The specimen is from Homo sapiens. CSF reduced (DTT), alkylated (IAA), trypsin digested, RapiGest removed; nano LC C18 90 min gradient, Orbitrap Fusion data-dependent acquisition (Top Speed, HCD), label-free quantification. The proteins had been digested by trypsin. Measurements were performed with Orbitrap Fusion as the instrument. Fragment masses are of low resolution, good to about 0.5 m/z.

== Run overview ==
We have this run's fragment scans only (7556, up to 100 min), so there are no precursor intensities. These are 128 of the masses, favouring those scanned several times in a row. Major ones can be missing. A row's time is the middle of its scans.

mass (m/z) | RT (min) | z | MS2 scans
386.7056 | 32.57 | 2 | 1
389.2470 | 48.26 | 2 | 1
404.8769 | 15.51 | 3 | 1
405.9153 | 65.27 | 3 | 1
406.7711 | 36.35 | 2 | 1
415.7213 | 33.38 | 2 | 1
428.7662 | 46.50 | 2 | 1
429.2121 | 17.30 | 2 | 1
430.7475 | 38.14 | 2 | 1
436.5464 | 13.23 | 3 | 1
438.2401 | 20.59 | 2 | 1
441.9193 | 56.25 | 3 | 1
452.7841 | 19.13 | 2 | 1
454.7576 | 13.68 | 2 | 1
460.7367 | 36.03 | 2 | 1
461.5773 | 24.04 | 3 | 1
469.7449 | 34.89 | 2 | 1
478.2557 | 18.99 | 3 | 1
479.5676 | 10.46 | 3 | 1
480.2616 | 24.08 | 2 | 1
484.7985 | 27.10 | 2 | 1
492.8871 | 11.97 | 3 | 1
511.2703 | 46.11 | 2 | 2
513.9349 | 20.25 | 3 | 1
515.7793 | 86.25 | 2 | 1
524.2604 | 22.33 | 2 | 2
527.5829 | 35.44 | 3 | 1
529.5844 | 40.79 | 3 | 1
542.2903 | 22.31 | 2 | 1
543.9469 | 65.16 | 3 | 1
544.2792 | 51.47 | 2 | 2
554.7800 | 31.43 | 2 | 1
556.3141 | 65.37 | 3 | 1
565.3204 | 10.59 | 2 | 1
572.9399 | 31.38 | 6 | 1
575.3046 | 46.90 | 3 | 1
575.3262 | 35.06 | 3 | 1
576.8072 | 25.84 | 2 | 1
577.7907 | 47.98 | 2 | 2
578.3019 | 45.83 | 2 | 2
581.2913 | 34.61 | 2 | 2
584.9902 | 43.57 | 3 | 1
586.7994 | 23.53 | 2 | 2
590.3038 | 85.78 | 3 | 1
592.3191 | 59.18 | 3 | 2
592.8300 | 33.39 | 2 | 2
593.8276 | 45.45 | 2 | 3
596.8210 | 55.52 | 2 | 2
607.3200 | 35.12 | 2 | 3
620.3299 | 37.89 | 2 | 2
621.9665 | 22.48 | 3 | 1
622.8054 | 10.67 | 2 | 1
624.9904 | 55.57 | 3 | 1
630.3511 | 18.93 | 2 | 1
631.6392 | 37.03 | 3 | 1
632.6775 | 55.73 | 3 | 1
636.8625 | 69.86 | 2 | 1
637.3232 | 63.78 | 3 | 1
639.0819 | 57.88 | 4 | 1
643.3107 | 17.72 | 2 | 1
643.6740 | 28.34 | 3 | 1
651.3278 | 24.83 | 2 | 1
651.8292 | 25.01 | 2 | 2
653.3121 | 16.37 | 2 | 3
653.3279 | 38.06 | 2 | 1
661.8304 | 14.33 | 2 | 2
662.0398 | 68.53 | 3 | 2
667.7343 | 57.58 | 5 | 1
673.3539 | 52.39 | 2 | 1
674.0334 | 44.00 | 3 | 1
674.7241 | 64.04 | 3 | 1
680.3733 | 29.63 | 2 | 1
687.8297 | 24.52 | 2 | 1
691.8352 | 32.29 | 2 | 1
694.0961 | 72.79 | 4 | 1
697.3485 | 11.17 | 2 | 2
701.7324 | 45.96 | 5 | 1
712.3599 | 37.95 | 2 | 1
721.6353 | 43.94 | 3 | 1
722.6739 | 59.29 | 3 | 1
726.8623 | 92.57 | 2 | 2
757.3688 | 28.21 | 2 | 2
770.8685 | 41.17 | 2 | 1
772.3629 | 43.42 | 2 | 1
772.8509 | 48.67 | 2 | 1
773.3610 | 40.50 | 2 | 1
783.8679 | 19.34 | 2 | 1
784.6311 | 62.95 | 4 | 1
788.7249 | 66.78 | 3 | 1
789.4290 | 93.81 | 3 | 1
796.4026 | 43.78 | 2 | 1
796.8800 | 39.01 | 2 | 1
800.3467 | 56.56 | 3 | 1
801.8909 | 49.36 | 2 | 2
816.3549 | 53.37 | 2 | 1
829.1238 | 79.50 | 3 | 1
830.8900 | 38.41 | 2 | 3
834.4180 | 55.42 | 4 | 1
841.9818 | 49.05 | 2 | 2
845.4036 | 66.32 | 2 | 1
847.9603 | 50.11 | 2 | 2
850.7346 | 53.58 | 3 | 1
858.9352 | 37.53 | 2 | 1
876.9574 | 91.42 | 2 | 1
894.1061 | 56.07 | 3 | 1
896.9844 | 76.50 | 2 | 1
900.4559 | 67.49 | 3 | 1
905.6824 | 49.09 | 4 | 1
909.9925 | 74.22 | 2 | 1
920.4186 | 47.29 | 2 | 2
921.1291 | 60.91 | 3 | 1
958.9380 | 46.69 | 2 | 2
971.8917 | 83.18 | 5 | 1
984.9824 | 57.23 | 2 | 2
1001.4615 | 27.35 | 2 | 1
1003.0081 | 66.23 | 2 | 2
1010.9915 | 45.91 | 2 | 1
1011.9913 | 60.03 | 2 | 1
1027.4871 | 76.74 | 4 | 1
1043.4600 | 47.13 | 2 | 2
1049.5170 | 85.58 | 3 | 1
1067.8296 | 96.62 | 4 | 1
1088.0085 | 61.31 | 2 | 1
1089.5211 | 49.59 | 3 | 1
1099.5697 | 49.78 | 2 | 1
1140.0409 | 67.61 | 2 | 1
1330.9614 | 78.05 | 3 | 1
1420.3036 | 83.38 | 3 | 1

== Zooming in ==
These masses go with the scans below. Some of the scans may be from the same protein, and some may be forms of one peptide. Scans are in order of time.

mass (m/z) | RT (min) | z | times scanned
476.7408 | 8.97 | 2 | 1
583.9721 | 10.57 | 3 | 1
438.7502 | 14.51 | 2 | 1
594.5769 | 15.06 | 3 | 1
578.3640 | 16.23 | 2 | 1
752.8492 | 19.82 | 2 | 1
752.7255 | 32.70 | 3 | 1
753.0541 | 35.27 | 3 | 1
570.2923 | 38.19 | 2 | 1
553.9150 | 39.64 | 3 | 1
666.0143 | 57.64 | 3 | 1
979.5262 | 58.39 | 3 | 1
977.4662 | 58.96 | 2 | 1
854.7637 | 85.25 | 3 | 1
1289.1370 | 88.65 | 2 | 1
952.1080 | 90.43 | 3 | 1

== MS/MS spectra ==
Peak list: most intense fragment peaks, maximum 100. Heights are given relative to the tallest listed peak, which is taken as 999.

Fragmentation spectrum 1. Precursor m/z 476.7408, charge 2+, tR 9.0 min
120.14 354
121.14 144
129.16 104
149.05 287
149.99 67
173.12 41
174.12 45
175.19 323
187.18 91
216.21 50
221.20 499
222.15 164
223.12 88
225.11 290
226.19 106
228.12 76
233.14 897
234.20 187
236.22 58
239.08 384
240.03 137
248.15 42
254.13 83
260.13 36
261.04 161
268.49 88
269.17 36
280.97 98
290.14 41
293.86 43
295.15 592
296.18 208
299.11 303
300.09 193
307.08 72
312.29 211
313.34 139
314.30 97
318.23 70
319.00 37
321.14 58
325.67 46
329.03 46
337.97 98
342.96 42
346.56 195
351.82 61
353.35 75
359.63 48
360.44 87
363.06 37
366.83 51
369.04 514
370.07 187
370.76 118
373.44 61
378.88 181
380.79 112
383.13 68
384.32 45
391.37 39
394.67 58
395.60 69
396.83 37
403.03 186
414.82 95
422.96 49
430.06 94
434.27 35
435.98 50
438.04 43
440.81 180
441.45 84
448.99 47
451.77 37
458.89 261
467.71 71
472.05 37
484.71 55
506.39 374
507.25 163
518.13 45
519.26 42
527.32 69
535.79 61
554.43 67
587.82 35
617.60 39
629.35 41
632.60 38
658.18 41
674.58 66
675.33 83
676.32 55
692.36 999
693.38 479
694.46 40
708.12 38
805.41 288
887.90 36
Proposed sequence: none found

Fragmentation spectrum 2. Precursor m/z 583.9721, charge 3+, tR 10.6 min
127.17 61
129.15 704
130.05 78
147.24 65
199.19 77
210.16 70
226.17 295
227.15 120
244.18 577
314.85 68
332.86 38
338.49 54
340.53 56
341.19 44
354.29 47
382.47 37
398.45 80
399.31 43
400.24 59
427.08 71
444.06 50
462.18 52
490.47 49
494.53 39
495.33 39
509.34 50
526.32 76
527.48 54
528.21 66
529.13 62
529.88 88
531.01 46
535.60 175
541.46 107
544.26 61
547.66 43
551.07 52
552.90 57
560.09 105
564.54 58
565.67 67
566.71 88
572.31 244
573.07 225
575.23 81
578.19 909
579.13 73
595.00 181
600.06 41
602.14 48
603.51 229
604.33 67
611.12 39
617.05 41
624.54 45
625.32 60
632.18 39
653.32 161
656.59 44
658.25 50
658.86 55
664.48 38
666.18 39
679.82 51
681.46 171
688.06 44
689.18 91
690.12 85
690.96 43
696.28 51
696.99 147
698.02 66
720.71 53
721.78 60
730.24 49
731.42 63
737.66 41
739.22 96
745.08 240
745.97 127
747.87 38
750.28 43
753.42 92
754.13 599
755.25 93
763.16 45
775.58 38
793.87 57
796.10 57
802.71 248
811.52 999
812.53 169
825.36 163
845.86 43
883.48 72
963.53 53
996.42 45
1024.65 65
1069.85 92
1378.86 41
Proposed sequence: KDNSVHWERPQ[+0.9840]KPK
Confidence: 85%
Peak assignments: 147.24: y1, 883.48: y7, 1069.85: y8, 696.99: y11++, 811.52: y13++, 541.46: y13+++, 544.26: b5, 681.46: b6, 996.42: b8, 625.32: b10++, 1378.86: b11, 129.15: y1-H2O, 354.29: y3-H2O, 595.00: y9-H2O++, 226.17: b2-H2O or y2-H2O, 244.18: y2 or b2, 535.60: y8++ or b13+++, 653.32: y10++ or a6, 745.08: b12-H2O++ or y12-H2O++, 754.13: y12++ or b12++, 802.71: b13++ or y13-H2O++, 578.19: precursor-H2O+++

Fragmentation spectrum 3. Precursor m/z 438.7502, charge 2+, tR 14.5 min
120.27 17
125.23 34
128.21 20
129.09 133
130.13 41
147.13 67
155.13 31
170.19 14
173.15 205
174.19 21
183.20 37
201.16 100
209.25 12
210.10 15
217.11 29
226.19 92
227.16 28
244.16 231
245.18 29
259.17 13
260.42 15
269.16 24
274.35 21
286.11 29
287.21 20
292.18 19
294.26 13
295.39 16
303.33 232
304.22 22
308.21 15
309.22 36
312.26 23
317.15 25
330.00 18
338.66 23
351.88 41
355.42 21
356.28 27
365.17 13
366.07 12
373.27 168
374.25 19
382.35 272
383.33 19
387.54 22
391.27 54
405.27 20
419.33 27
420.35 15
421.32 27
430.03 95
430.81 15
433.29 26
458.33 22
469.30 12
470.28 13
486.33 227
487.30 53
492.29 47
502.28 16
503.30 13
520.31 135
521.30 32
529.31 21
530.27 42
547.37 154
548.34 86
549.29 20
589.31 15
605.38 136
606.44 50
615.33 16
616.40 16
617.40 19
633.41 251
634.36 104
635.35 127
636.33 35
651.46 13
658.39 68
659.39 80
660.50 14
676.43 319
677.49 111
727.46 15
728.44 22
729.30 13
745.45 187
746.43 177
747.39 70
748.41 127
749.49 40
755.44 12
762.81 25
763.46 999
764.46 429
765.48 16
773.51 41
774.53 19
Proposed sequence: unknown

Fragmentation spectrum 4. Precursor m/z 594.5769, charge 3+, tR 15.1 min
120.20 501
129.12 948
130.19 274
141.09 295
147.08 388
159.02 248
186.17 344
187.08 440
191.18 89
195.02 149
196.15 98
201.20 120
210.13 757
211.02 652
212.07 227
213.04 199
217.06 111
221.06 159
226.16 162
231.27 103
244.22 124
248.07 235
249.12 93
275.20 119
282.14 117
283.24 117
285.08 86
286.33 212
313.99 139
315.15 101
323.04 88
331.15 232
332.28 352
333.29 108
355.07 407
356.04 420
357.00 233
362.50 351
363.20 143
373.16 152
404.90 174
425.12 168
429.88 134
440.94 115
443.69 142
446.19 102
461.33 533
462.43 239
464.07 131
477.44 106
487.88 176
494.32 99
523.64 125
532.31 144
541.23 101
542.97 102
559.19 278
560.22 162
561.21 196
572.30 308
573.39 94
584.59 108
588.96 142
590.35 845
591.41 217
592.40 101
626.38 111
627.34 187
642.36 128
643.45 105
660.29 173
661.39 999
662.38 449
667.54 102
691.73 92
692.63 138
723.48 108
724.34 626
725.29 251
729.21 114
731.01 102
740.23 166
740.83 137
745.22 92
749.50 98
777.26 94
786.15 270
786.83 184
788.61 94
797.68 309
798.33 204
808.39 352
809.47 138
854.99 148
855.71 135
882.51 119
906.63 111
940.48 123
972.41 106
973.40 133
Proposed sequence: C[+57.0215]NM[+15.9949]SSDGSEHSLEGQK
Confidence: 80%
Peak assignments: 147.08: y1, 332.28: y3, 461.33: y4, 661.39: y6, 798.33: y7, 561.21: b10++, 129.12: y1-H2O, 275.20: y2 or b2, 662.38: y6 isotope

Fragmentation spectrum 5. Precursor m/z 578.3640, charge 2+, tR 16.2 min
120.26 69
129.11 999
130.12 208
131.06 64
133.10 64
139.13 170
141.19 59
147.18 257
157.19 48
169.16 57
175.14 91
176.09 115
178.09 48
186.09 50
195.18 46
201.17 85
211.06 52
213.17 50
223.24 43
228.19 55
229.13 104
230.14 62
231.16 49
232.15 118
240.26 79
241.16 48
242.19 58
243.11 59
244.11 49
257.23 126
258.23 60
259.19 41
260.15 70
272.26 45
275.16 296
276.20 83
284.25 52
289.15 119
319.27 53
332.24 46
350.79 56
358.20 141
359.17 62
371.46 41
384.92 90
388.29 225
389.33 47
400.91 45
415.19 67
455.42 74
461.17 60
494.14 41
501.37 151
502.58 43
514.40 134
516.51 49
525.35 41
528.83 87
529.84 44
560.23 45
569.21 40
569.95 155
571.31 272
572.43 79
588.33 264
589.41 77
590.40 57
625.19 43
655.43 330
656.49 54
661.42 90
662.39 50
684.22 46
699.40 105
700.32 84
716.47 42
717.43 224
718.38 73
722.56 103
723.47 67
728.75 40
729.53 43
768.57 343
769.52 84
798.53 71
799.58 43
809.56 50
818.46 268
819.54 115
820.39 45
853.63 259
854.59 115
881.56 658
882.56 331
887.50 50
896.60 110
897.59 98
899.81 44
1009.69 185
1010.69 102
Proposed sequence: KVELAARLQK
Confidence: 85%
Close rivals: RQGALELIKK - 5%
Peak assignments for the leading candidate: 147.18: y1, 275.16: y2, 388.29: y3, 514.40: y9++, 228.19: b2, 768.57: b7, 384.92: b7++, 881.56: b8, 1009.69: b9, 129.11: y1-H2O, 257.23: y2-H2O, 853.63: a8, 389.33: y3 isotope, 769.52: b7 isotope, 882.56: b8 isotope, 1010.69: b9 isotope

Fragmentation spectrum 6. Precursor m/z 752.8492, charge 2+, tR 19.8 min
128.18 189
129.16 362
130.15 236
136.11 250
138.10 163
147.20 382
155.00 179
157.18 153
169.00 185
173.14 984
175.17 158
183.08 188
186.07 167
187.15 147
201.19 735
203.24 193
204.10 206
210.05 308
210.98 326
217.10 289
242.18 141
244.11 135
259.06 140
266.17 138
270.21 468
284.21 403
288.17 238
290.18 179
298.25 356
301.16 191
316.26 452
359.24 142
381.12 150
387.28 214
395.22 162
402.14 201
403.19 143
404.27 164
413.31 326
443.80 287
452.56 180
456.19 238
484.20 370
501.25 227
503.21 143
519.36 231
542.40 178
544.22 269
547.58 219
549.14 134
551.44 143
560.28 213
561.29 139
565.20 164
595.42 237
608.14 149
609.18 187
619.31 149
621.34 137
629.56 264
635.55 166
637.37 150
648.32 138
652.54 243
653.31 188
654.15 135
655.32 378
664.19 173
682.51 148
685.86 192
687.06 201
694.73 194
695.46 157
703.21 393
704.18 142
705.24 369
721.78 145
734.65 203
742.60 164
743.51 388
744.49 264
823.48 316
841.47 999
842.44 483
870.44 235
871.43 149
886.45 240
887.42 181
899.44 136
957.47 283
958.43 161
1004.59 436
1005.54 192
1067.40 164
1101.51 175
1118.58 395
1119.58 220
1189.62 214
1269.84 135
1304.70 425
Proposed sequence: VTDANYGELQ[+0.9840]EHK
Confidence: 99%
Peak assignments: 147.20: y1, 284.21: y2, 413.31: y3, 542.40: y4, 655.32: y5, 841.47: y7, 1004.59: y8, 1118.58: y9, 1189.62: y10, 595.42: y10++, 1304.70: y11, 201.19: b2, 316.26: b3, 387.28: b4, 501.25: b5, 129.16: y1-H2O, 637.37: y5-H2O, 1101.51: y9-NH3, 298.25: b3-H2O, 484.20: b5-NH3, 173.14: a2, 288.17: a3, 359.24: a4, 136.11: immonium Y, 842.44: y7 isotope, 1005.54: y8 isotope, 1119.58: y9 isotope

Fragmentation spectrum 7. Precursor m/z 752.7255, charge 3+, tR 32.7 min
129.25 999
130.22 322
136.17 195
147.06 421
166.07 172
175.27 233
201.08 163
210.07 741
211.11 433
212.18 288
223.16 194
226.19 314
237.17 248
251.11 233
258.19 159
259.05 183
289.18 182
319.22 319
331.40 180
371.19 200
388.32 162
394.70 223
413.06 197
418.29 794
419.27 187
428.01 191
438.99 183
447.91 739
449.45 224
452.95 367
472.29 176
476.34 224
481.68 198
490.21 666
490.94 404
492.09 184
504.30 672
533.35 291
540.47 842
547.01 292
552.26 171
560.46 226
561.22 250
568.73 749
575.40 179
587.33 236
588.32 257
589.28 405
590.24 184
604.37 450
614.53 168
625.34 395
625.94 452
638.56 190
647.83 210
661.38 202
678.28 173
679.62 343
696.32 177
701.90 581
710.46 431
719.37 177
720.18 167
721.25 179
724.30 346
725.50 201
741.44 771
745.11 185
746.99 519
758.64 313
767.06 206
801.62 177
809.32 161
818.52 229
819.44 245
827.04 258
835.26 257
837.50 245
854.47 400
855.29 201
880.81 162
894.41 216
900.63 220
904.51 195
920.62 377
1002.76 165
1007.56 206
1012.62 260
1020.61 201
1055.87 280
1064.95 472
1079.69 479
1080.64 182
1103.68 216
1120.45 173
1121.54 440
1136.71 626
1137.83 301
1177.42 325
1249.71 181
Proposed sequence: KAEEEHLGILGPQLHADVGDK
Confidence: 99%
Peak assignments: 147.06: y1, 319.22: y3, 418.29: y4, 533.35: y5, 604.37: y6, 741.44: y7, 854.47: y8, 428.01: y8++, 1079.69: y10, 540.47: y10++, 1136.71: y11, 568.73: y11++, 1249.71: y12, 625.34: y12++, 710.46: y14++, 767.06: y15++, 1064.95: y20++, 587.33: b5, 724.30: b6, 837.50: b7, 894.41: b8, 447.91: b8++, 1007.56: b9, 504.30: b9++, 561.22: b10++, 589.28: b11++, 701.90: b13++, 758.64: b14++, 129.25: y1-H2O, 819.44: b7-H2O, 1055.87: b20++ or y20-H2O++, 746.99: precursor-H2O+++, 855.29: y8 isotope, 1080.64: y10 isotope, 1137.83: y11 isotope

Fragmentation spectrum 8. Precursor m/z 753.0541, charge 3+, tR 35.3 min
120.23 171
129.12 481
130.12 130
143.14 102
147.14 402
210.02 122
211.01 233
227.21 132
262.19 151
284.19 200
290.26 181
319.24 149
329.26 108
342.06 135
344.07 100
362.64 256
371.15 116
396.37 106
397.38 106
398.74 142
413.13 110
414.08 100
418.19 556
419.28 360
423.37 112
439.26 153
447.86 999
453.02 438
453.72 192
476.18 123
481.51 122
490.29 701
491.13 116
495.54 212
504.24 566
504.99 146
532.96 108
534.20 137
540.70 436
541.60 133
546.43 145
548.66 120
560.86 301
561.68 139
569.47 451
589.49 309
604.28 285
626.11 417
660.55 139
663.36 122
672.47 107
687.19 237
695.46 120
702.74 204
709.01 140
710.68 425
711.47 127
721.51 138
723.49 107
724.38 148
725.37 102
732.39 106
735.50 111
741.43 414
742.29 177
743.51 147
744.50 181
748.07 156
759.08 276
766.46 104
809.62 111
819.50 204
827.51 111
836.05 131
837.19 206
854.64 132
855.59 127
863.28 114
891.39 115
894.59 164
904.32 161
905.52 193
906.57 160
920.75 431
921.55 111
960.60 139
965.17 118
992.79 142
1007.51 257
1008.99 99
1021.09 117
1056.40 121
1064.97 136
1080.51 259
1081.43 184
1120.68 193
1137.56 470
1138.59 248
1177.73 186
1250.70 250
Against scan 7, this peptide measures about 0.99 Da heavier. Recurring here: that scan's b11++, y1, y3, y4, y6, y7, y10++ and y20++.
Proposed sequence: KAEEEHLGILGPQ[+0.9840]LHADVGDK
Confidence: 95%
Peak assignments: 147.14: y1, 262.19: y2, 319.24: y3, 418.19: y4, 604.28: y6, 741.43: y7, 1080.51: y10, 540.70: y10++, 1137.56: y11, 569.47: y11++, 1250.70: y12, 626.11: y12++, 836.05: y16++, 965.17: y18++, 1064.97: y20++, 329.26: b3, 362.64: b6++, 447.86: b8++, 1007.51: b9, 504.24: b9++, 1120.68: b10, 560.86: b10++, 589.49: b11++, 920.75: b17++, 129.12: y1-H2O, 710.68: y20+++ or y14++, 742.29: y7 isotope, 1081.43: y10 isotope, 1138.59: y11 isotope

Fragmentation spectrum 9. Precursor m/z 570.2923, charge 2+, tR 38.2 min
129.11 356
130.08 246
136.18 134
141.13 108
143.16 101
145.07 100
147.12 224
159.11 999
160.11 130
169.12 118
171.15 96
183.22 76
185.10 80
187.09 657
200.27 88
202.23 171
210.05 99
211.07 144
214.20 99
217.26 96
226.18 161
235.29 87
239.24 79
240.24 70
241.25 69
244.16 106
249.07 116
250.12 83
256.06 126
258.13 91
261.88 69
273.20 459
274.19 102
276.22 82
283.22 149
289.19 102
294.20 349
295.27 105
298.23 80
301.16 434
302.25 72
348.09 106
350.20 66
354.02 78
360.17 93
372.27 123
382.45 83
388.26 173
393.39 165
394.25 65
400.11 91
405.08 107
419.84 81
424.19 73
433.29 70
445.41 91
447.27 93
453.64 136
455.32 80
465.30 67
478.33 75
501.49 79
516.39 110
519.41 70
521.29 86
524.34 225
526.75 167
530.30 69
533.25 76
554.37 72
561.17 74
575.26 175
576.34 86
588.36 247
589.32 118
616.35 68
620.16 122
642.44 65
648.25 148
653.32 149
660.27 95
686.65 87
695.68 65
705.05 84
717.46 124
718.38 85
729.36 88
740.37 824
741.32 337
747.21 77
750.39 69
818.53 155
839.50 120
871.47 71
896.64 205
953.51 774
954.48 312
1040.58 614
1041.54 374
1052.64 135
Proposed sequence: VSGGVSEMVFK
Confidence: 99%
Peak assignments: 147.12: y1, 294.20: y2, 393.39: y3, 524.34: y4, 653.32: y5, 740.37: y6, 839.50: y7, 953.51: y9, 1040.58: y10, 187.09: b2, 244.16: b3, 301.16: b4, 616.35: b7, 747.21: b8, 129.11: y1-H2O, 276.22: y2-H2O, 169.12: b2-H2O, 226.18: b3-H2O, 283.22: b4-H2O, 729.36: b8-H2O, 159.11: a2, 273.20: a4, 741.32: y6 isotope, 954.48: y9 isotope, 1041.54: y10 isotope

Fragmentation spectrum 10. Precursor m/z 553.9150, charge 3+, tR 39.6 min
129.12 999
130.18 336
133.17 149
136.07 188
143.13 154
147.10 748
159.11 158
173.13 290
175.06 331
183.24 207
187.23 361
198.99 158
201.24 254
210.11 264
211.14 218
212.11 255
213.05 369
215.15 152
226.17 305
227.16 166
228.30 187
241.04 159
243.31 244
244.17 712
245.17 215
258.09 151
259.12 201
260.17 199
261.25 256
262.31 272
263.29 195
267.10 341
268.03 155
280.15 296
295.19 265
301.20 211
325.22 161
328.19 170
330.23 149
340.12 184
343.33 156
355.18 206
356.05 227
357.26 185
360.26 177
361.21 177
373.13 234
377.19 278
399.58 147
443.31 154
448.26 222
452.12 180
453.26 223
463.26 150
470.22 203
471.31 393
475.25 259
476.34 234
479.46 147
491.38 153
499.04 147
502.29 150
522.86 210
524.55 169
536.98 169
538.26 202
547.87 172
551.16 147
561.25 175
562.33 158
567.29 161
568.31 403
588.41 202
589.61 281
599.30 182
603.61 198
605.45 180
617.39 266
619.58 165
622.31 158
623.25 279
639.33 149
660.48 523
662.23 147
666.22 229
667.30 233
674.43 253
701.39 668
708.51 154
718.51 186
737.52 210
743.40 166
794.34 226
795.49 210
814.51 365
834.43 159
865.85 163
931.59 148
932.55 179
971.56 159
Proposed sequence: EGGGGGDAAAAEGGAGAAASR
Confidence: 98%
Peak assignments: 175.06: y1, 262.31: y2, 660.48: y8, 737.52: y19++, 187.23: b2, 244.17: b3, 301.20: b4, 814.51: b11, 226.17: b3-H2O, 743.40: b10 or b20++

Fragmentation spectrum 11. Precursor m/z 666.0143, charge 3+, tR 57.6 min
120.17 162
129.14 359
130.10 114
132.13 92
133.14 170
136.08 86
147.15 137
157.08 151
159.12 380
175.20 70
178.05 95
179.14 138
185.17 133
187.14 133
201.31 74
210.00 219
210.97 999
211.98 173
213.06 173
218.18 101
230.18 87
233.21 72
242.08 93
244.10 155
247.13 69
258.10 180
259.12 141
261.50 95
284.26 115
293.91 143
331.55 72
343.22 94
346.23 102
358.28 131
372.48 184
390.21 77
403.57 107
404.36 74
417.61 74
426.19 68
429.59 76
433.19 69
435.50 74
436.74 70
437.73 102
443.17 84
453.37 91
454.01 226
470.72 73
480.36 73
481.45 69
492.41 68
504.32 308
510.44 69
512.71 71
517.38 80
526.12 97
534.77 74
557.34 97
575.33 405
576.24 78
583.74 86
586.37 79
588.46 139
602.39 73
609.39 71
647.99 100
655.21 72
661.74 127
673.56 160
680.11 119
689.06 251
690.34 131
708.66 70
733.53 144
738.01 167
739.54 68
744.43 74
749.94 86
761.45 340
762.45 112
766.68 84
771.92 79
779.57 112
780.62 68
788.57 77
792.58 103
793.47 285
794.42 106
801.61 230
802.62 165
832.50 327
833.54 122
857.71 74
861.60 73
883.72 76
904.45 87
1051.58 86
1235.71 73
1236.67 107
Proposed sequence: EKC[+57.0215]FLTQLAGFLANQQK
Confidence: 95%
Peak assignments: 147.15: y1, 517.38: y4, 588.46: y5, 453.37: y8++, 609.39: y11++, 258.10: b2, 779.57: b6, 129.14: y1-H2O, 761.45: b6-H2O, 788.57: b14-H2O++, 230.18: a2, 120.17: immonium F, 762.45: b6-H2O isotope, 780.62: b6 isotope

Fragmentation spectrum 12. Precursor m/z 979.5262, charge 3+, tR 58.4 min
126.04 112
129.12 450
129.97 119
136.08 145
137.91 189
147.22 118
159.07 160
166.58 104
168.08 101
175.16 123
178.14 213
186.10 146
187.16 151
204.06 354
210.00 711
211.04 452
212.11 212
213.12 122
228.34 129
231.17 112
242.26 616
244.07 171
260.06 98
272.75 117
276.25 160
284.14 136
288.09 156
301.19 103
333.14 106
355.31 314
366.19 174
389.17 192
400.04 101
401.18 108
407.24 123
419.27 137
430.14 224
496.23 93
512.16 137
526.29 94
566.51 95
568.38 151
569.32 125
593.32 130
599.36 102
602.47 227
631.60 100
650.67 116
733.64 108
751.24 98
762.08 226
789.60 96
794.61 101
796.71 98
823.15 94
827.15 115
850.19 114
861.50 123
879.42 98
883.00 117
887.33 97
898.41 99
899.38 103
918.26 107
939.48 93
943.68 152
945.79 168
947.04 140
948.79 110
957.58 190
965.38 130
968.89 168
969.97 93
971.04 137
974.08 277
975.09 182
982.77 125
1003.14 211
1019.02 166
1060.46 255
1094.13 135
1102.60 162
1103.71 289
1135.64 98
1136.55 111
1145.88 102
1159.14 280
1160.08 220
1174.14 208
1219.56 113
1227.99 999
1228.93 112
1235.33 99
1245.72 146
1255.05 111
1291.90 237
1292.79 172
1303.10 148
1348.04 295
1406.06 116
Proposed sequence: LQLKHLSLLTTLSNRVCSQYAAYGEK
Confidence: 85%
Peak assignments: 147.22: y1, 276.25: y2, 333.14: y3, 496.23: y4, 1102.60: y20++, 1159.14: y21++, 1227.99: y22++, 1291.90: y23++, 355.31: b3, 733.64: b6, 129.12: y1-H2O, 602.47: b5-H2O, 242.26: b2 or b4++, 136.08: immonium Y

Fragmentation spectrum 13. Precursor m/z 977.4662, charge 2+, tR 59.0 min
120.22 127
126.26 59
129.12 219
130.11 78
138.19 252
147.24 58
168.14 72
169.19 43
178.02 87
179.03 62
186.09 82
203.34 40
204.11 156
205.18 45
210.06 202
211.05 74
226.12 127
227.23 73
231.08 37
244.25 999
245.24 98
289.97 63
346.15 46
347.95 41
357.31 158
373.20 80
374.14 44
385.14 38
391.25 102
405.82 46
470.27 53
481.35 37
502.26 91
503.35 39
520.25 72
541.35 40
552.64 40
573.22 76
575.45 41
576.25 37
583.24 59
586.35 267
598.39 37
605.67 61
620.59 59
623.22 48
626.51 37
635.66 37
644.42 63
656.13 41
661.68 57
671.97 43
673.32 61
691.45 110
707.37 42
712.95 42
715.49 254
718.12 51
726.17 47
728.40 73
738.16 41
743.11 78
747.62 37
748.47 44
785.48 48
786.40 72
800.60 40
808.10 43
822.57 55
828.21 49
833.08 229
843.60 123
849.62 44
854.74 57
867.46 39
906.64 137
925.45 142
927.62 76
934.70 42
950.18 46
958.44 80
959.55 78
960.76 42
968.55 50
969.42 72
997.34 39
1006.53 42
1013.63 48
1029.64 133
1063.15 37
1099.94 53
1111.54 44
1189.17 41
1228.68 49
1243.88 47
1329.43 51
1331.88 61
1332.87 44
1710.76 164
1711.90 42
Proposed sequence: AAFTECCQAADKAACLLPK
Confidence: 99%
Peak assignments: 147.24: y1, 244.25: y2, 357.31: y3, 470.27: y4, 644.42: y6, 715.49: y7, 843.60: y8, 958.44: y9, 1029.64: y10, 1228.68: y12, 1331.88: y13, 833.08: y16++, 906.64: y17++, 391.25: b4, 520.25: b5, 623.22: b6, 726.17: b7, 925.45: b9, 1111.54: b11, 691.45: b14++, 1710.76: b17, 129.12: y1-H2O, 226.12: y2-H2O, 626.51: y6-H2O, 373.20: b4-H2O, 502.26: b5-H2O, 120.22: immonium F, 503.35: b5-H2O isotope, 1332.87: y13 isotope, 1711.90: b17 isotope

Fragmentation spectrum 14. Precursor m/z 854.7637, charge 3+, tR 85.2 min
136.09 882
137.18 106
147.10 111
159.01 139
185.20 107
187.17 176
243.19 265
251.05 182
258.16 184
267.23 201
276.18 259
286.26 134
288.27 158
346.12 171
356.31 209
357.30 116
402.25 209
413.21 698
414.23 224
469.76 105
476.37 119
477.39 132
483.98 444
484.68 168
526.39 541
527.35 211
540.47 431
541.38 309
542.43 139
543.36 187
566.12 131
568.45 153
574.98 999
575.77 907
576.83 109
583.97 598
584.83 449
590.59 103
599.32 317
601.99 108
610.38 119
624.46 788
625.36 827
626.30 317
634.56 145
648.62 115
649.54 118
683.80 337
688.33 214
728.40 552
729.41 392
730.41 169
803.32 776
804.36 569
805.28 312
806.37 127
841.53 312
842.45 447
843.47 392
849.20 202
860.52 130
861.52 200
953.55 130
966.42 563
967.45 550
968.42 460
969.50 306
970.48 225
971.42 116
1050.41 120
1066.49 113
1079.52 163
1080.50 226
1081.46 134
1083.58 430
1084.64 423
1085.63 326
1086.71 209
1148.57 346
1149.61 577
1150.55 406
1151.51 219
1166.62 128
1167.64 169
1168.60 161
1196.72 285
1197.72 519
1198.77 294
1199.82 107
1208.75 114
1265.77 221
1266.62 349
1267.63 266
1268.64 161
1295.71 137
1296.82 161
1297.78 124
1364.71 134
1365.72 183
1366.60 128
Proposed sequence: ASLTKHFGLLETALEEEDLASC[+57.0215]K
Confidence: 50%
Close rivals: GTVVVPTLDSVLYDNQEFPDPEK - 5%
Peak assignments for the leading candidate: 147.10: y1, 476.37: y8++, 1080.50: y9, 1365.72: y12, 683.80: y12++, 688.33: y18+++, 159.01: b2, 842.45: b8, 1197.72: b11, 599.32: b11++, 1208.75: b22++, 610.38: a6, 1081.46: y9 isotope, 1198.77: b11 isotope, 1366.60: y12 isotope

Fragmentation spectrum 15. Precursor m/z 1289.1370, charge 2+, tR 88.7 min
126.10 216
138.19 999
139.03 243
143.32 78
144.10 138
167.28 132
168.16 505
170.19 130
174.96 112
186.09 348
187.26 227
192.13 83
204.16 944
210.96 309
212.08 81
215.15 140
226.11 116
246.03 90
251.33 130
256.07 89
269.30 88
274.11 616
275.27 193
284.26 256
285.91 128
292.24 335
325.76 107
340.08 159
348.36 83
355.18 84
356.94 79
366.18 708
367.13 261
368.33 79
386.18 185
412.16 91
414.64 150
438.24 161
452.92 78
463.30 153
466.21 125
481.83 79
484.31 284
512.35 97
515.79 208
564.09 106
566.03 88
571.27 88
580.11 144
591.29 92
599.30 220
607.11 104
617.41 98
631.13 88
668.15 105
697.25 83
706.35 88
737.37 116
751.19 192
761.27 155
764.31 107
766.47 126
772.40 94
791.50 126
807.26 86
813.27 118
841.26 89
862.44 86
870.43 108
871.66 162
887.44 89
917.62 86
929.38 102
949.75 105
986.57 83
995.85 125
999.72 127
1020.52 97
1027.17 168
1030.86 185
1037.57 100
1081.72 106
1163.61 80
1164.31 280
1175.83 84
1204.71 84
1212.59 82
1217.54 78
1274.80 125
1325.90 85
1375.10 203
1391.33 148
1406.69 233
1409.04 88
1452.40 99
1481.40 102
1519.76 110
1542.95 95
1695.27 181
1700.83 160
Proposed sequence: HNVDDSLLTTVGSLLEDETYTVR
Confidence: 90%
Peak assignments: 174.96: y1, 274.11: y2, 1163.61: y21++, 466.21: b4, 668.15: b6, 564.09: b5-NH3, 764.31: b7-NH3, 438.24: a4

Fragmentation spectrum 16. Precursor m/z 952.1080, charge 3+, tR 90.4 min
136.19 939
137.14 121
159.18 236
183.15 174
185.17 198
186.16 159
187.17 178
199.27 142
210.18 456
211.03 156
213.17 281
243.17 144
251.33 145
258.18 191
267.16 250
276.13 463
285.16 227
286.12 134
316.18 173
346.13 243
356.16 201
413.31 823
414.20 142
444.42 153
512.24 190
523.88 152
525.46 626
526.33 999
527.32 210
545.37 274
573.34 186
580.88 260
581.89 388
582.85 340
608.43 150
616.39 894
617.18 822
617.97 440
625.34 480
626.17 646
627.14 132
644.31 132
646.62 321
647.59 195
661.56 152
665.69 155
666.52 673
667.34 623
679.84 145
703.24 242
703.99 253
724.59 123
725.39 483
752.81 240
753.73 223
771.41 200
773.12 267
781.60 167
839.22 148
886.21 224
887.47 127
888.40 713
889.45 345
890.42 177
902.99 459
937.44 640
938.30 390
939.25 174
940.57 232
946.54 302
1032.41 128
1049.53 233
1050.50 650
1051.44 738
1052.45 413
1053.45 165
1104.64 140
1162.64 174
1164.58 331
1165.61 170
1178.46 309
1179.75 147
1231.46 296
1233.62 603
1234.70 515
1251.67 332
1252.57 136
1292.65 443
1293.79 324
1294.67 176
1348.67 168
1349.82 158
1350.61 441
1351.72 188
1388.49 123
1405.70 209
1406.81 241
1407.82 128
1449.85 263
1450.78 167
Proposed sequence: SSM[+15.9949]PQKFLGDKGLSDTPYDSSASYEK
Confidence: 85%
Peak assignments: 276.13: y2, 526.33: y4, 771.41: y7, 886.21: y8, 1049.53: y9, 525.46: y9++, 725.39: y13++, 1292.65: b12, 1405.70: b13, 703.24: b13++, 258.18: y2-H2O, 1032.41: y9-NH3, 136.19: immonium Y, 527.32: y4 isotope, 1293.79: b12 isotope

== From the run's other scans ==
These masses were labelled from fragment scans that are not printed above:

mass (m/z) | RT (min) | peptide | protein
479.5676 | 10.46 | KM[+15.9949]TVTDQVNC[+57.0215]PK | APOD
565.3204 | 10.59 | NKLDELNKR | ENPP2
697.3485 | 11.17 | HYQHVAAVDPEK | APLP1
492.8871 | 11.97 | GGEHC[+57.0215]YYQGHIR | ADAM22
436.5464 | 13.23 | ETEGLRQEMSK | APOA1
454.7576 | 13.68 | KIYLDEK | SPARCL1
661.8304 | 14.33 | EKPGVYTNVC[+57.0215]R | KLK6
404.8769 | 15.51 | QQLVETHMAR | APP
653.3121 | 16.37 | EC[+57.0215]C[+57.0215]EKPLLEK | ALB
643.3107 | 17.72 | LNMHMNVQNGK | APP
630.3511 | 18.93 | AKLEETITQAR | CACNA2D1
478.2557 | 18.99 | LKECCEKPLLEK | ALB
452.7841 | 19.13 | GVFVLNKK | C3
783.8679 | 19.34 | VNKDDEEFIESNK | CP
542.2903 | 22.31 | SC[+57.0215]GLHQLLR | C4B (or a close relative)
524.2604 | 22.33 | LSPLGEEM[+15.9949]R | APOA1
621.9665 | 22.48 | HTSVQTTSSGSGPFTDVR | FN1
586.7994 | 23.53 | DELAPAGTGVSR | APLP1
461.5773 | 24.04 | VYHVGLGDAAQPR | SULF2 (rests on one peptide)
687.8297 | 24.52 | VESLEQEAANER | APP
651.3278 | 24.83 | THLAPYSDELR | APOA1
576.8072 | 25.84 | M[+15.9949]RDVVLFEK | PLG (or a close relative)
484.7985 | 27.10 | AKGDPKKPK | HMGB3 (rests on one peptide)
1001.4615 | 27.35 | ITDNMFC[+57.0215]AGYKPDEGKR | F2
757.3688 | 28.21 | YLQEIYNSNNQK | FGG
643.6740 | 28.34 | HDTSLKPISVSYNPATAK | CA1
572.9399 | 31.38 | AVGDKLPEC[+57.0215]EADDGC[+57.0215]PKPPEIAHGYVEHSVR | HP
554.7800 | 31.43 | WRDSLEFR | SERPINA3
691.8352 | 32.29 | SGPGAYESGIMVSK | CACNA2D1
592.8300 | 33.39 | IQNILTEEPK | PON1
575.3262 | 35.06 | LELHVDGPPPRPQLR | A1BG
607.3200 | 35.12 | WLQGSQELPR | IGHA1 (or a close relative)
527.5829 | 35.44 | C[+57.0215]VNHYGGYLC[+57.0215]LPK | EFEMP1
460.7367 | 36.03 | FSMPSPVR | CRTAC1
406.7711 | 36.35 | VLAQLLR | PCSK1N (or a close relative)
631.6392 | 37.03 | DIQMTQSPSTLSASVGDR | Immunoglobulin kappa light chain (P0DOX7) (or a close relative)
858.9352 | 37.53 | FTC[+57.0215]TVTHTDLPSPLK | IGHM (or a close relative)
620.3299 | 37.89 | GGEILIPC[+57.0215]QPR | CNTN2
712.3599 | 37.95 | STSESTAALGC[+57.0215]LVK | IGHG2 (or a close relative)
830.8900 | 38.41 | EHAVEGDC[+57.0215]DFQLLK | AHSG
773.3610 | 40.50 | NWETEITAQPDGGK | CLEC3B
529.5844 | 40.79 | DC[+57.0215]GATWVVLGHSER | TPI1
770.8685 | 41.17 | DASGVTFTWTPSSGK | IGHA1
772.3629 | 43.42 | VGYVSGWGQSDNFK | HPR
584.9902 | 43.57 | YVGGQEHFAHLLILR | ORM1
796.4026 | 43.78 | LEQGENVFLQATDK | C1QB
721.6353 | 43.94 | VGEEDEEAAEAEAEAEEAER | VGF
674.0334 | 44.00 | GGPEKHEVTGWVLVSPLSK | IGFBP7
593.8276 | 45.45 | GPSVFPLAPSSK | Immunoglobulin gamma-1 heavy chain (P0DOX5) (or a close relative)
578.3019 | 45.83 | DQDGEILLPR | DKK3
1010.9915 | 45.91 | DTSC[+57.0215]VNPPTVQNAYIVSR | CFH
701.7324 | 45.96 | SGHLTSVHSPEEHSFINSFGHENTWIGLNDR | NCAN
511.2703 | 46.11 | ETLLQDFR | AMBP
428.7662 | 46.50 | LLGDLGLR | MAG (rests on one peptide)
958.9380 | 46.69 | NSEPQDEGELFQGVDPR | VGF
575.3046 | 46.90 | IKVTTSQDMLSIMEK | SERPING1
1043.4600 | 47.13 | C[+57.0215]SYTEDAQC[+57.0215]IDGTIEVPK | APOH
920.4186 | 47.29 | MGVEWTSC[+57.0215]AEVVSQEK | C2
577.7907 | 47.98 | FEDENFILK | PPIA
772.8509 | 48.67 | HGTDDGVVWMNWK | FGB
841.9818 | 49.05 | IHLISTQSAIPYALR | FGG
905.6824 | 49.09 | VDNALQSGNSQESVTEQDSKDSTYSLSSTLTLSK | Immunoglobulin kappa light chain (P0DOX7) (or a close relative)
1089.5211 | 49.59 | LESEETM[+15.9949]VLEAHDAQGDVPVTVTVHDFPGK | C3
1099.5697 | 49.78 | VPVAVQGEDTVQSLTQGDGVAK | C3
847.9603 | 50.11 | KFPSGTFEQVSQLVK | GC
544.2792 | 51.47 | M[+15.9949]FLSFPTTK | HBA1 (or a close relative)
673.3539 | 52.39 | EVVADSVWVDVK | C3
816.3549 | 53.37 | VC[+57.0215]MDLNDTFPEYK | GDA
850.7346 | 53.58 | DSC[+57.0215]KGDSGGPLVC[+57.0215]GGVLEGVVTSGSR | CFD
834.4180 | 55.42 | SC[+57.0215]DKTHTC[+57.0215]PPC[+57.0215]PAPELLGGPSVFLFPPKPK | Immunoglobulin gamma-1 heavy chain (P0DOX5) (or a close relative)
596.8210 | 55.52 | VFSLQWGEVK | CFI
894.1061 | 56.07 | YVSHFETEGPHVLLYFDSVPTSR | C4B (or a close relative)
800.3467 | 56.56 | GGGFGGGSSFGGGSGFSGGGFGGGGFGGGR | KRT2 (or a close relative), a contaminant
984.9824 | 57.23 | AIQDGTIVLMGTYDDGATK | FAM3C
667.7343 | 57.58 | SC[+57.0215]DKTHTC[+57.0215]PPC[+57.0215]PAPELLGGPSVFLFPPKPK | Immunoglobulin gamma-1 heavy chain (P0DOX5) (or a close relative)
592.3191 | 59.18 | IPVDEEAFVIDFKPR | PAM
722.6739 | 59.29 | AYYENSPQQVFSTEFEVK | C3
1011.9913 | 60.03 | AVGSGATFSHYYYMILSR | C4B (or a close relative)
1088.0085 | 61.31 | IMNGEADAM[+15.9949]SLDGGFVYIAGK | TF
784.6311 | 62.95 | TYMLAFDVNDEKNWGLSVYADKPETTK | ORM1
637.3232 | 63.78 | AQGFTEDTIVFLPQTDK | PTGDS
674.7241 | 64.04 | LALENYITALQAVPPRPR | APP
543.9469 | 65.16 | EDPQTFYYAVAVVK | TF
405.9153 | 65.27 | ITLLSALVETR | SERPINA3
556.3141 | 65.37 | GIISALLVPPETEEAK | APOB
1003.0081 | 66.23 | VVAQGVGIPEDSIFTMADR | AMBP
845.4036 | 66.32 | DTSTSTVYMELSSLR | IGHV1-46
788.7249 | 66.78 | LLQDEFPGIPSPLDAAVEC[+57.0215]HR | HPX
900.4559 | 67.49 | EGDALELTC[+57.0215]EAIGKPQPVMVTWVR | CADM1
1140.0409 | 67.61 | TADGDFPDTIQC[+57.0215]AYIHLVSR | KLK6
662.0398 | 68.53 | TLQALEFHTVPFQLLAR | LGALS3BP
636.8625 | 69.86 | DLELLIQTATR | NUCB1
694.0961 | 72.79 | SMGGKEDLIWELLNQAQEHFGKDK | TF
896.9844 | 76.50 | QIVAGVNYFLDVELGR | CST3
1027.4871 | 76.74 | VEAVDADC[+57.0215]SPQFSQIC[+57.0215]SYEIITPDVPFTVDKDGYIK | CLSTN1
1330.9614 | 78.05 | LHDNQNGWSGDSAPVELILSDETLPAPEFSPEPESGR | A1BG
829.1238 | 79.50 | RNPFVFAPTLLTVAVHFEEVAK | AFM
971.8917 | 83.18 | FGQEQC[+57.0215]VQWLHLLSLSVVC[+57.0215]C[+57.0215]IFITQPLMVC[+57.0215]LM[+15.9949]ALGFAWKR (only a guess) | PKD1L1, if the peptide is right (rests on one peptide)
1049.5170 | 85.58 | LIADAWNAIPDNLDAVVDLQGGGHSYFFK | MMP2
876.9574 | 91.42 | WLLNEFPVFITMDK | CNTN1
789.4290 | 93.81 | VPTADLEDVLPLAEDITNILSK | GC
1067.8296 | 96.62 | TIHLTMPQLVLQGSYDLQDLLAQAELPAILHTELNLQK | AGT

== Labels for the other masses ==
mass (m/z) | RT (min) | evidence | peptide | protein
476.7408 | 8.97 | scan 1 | not assigned | -
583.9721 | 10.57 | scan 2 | KDNSVHWERPQ[+0.9840]KPK | A2M
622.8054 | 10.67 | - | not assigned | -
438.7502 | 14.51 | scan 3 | not assigned | -
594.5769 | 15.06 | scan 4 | C[+57.0215]NM[+15.9949]SSDGSEHSLEGQK (uncertain) | PTPRZ1, if the peptide is right
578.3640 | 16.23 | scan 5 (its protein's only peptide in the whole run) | KVELAARLQK | SHROOM1 (rests on one peptide)
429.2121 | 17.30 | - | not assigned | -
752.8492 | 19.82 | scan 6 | VTDANYGELQ[+0.9840]EHK | VSTM2A
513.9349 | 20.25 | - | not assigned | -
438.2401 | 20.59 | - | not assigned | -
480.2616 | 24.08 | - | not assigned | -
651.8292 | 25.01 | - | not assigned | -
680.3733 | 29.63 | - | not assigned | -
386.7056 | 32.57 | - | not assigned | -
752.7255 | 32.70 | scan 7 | KAEEEHLGILGPQLHADVGDK | CP
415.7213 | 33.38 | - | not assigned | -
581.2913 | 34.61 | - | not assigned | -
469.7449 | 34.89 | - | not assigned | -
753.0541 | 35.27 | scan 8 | KAEEEHLGILGPQ[+0.9840]LHADVGDK | CP
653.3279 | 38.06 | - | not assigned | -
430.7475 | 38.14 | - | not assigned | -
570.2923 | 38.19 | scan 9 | VSGGVSEMVFK | PTPRZ1
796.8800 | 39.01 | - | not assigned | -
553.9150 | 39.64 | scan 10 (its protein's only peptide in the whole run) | EGGGGGDAAAAEGGAGAAASR | KSR1 (rests on one peptide)
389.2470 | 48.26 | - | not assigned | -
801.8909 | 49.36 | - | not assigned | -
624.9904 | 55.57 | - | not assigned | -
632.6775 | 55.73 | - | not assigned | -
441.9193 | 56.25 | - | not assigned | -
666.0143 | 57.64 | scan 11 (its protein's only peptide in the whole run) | EKC[+57.0215]FLTQLAGFLANQQK | NBPF14 (rests on one peptide)
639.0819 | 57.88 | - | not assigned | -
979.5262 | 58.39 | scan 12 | LQLKHLSLLTTLSNRVCSQYAAYGEK | GC
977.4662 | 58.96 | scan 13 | AAFTECCQAADKAACLLPK | ALB
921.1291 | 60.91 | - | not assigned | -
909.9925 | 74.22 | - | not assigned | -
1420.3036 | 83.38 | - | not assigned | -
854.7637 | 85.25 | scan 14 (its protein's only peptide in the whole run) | ASLTKHFGLLETALEEEDLASC[+57.0215]K (uncertain) | PPARGC1B, if the peptide is right (rests on one peptide)
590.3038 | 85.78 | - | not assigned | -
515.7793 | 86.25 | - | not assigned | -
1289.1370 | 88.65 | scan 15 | HNVDDSLLTTVGSLLEDETYTVR | PTPRS
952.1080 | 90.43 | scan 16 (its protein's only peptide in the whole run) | SSM[+15.9949]PQKFLGDKGLSDTPYDSSASYEK | IKZF1 (rests on one peptide)
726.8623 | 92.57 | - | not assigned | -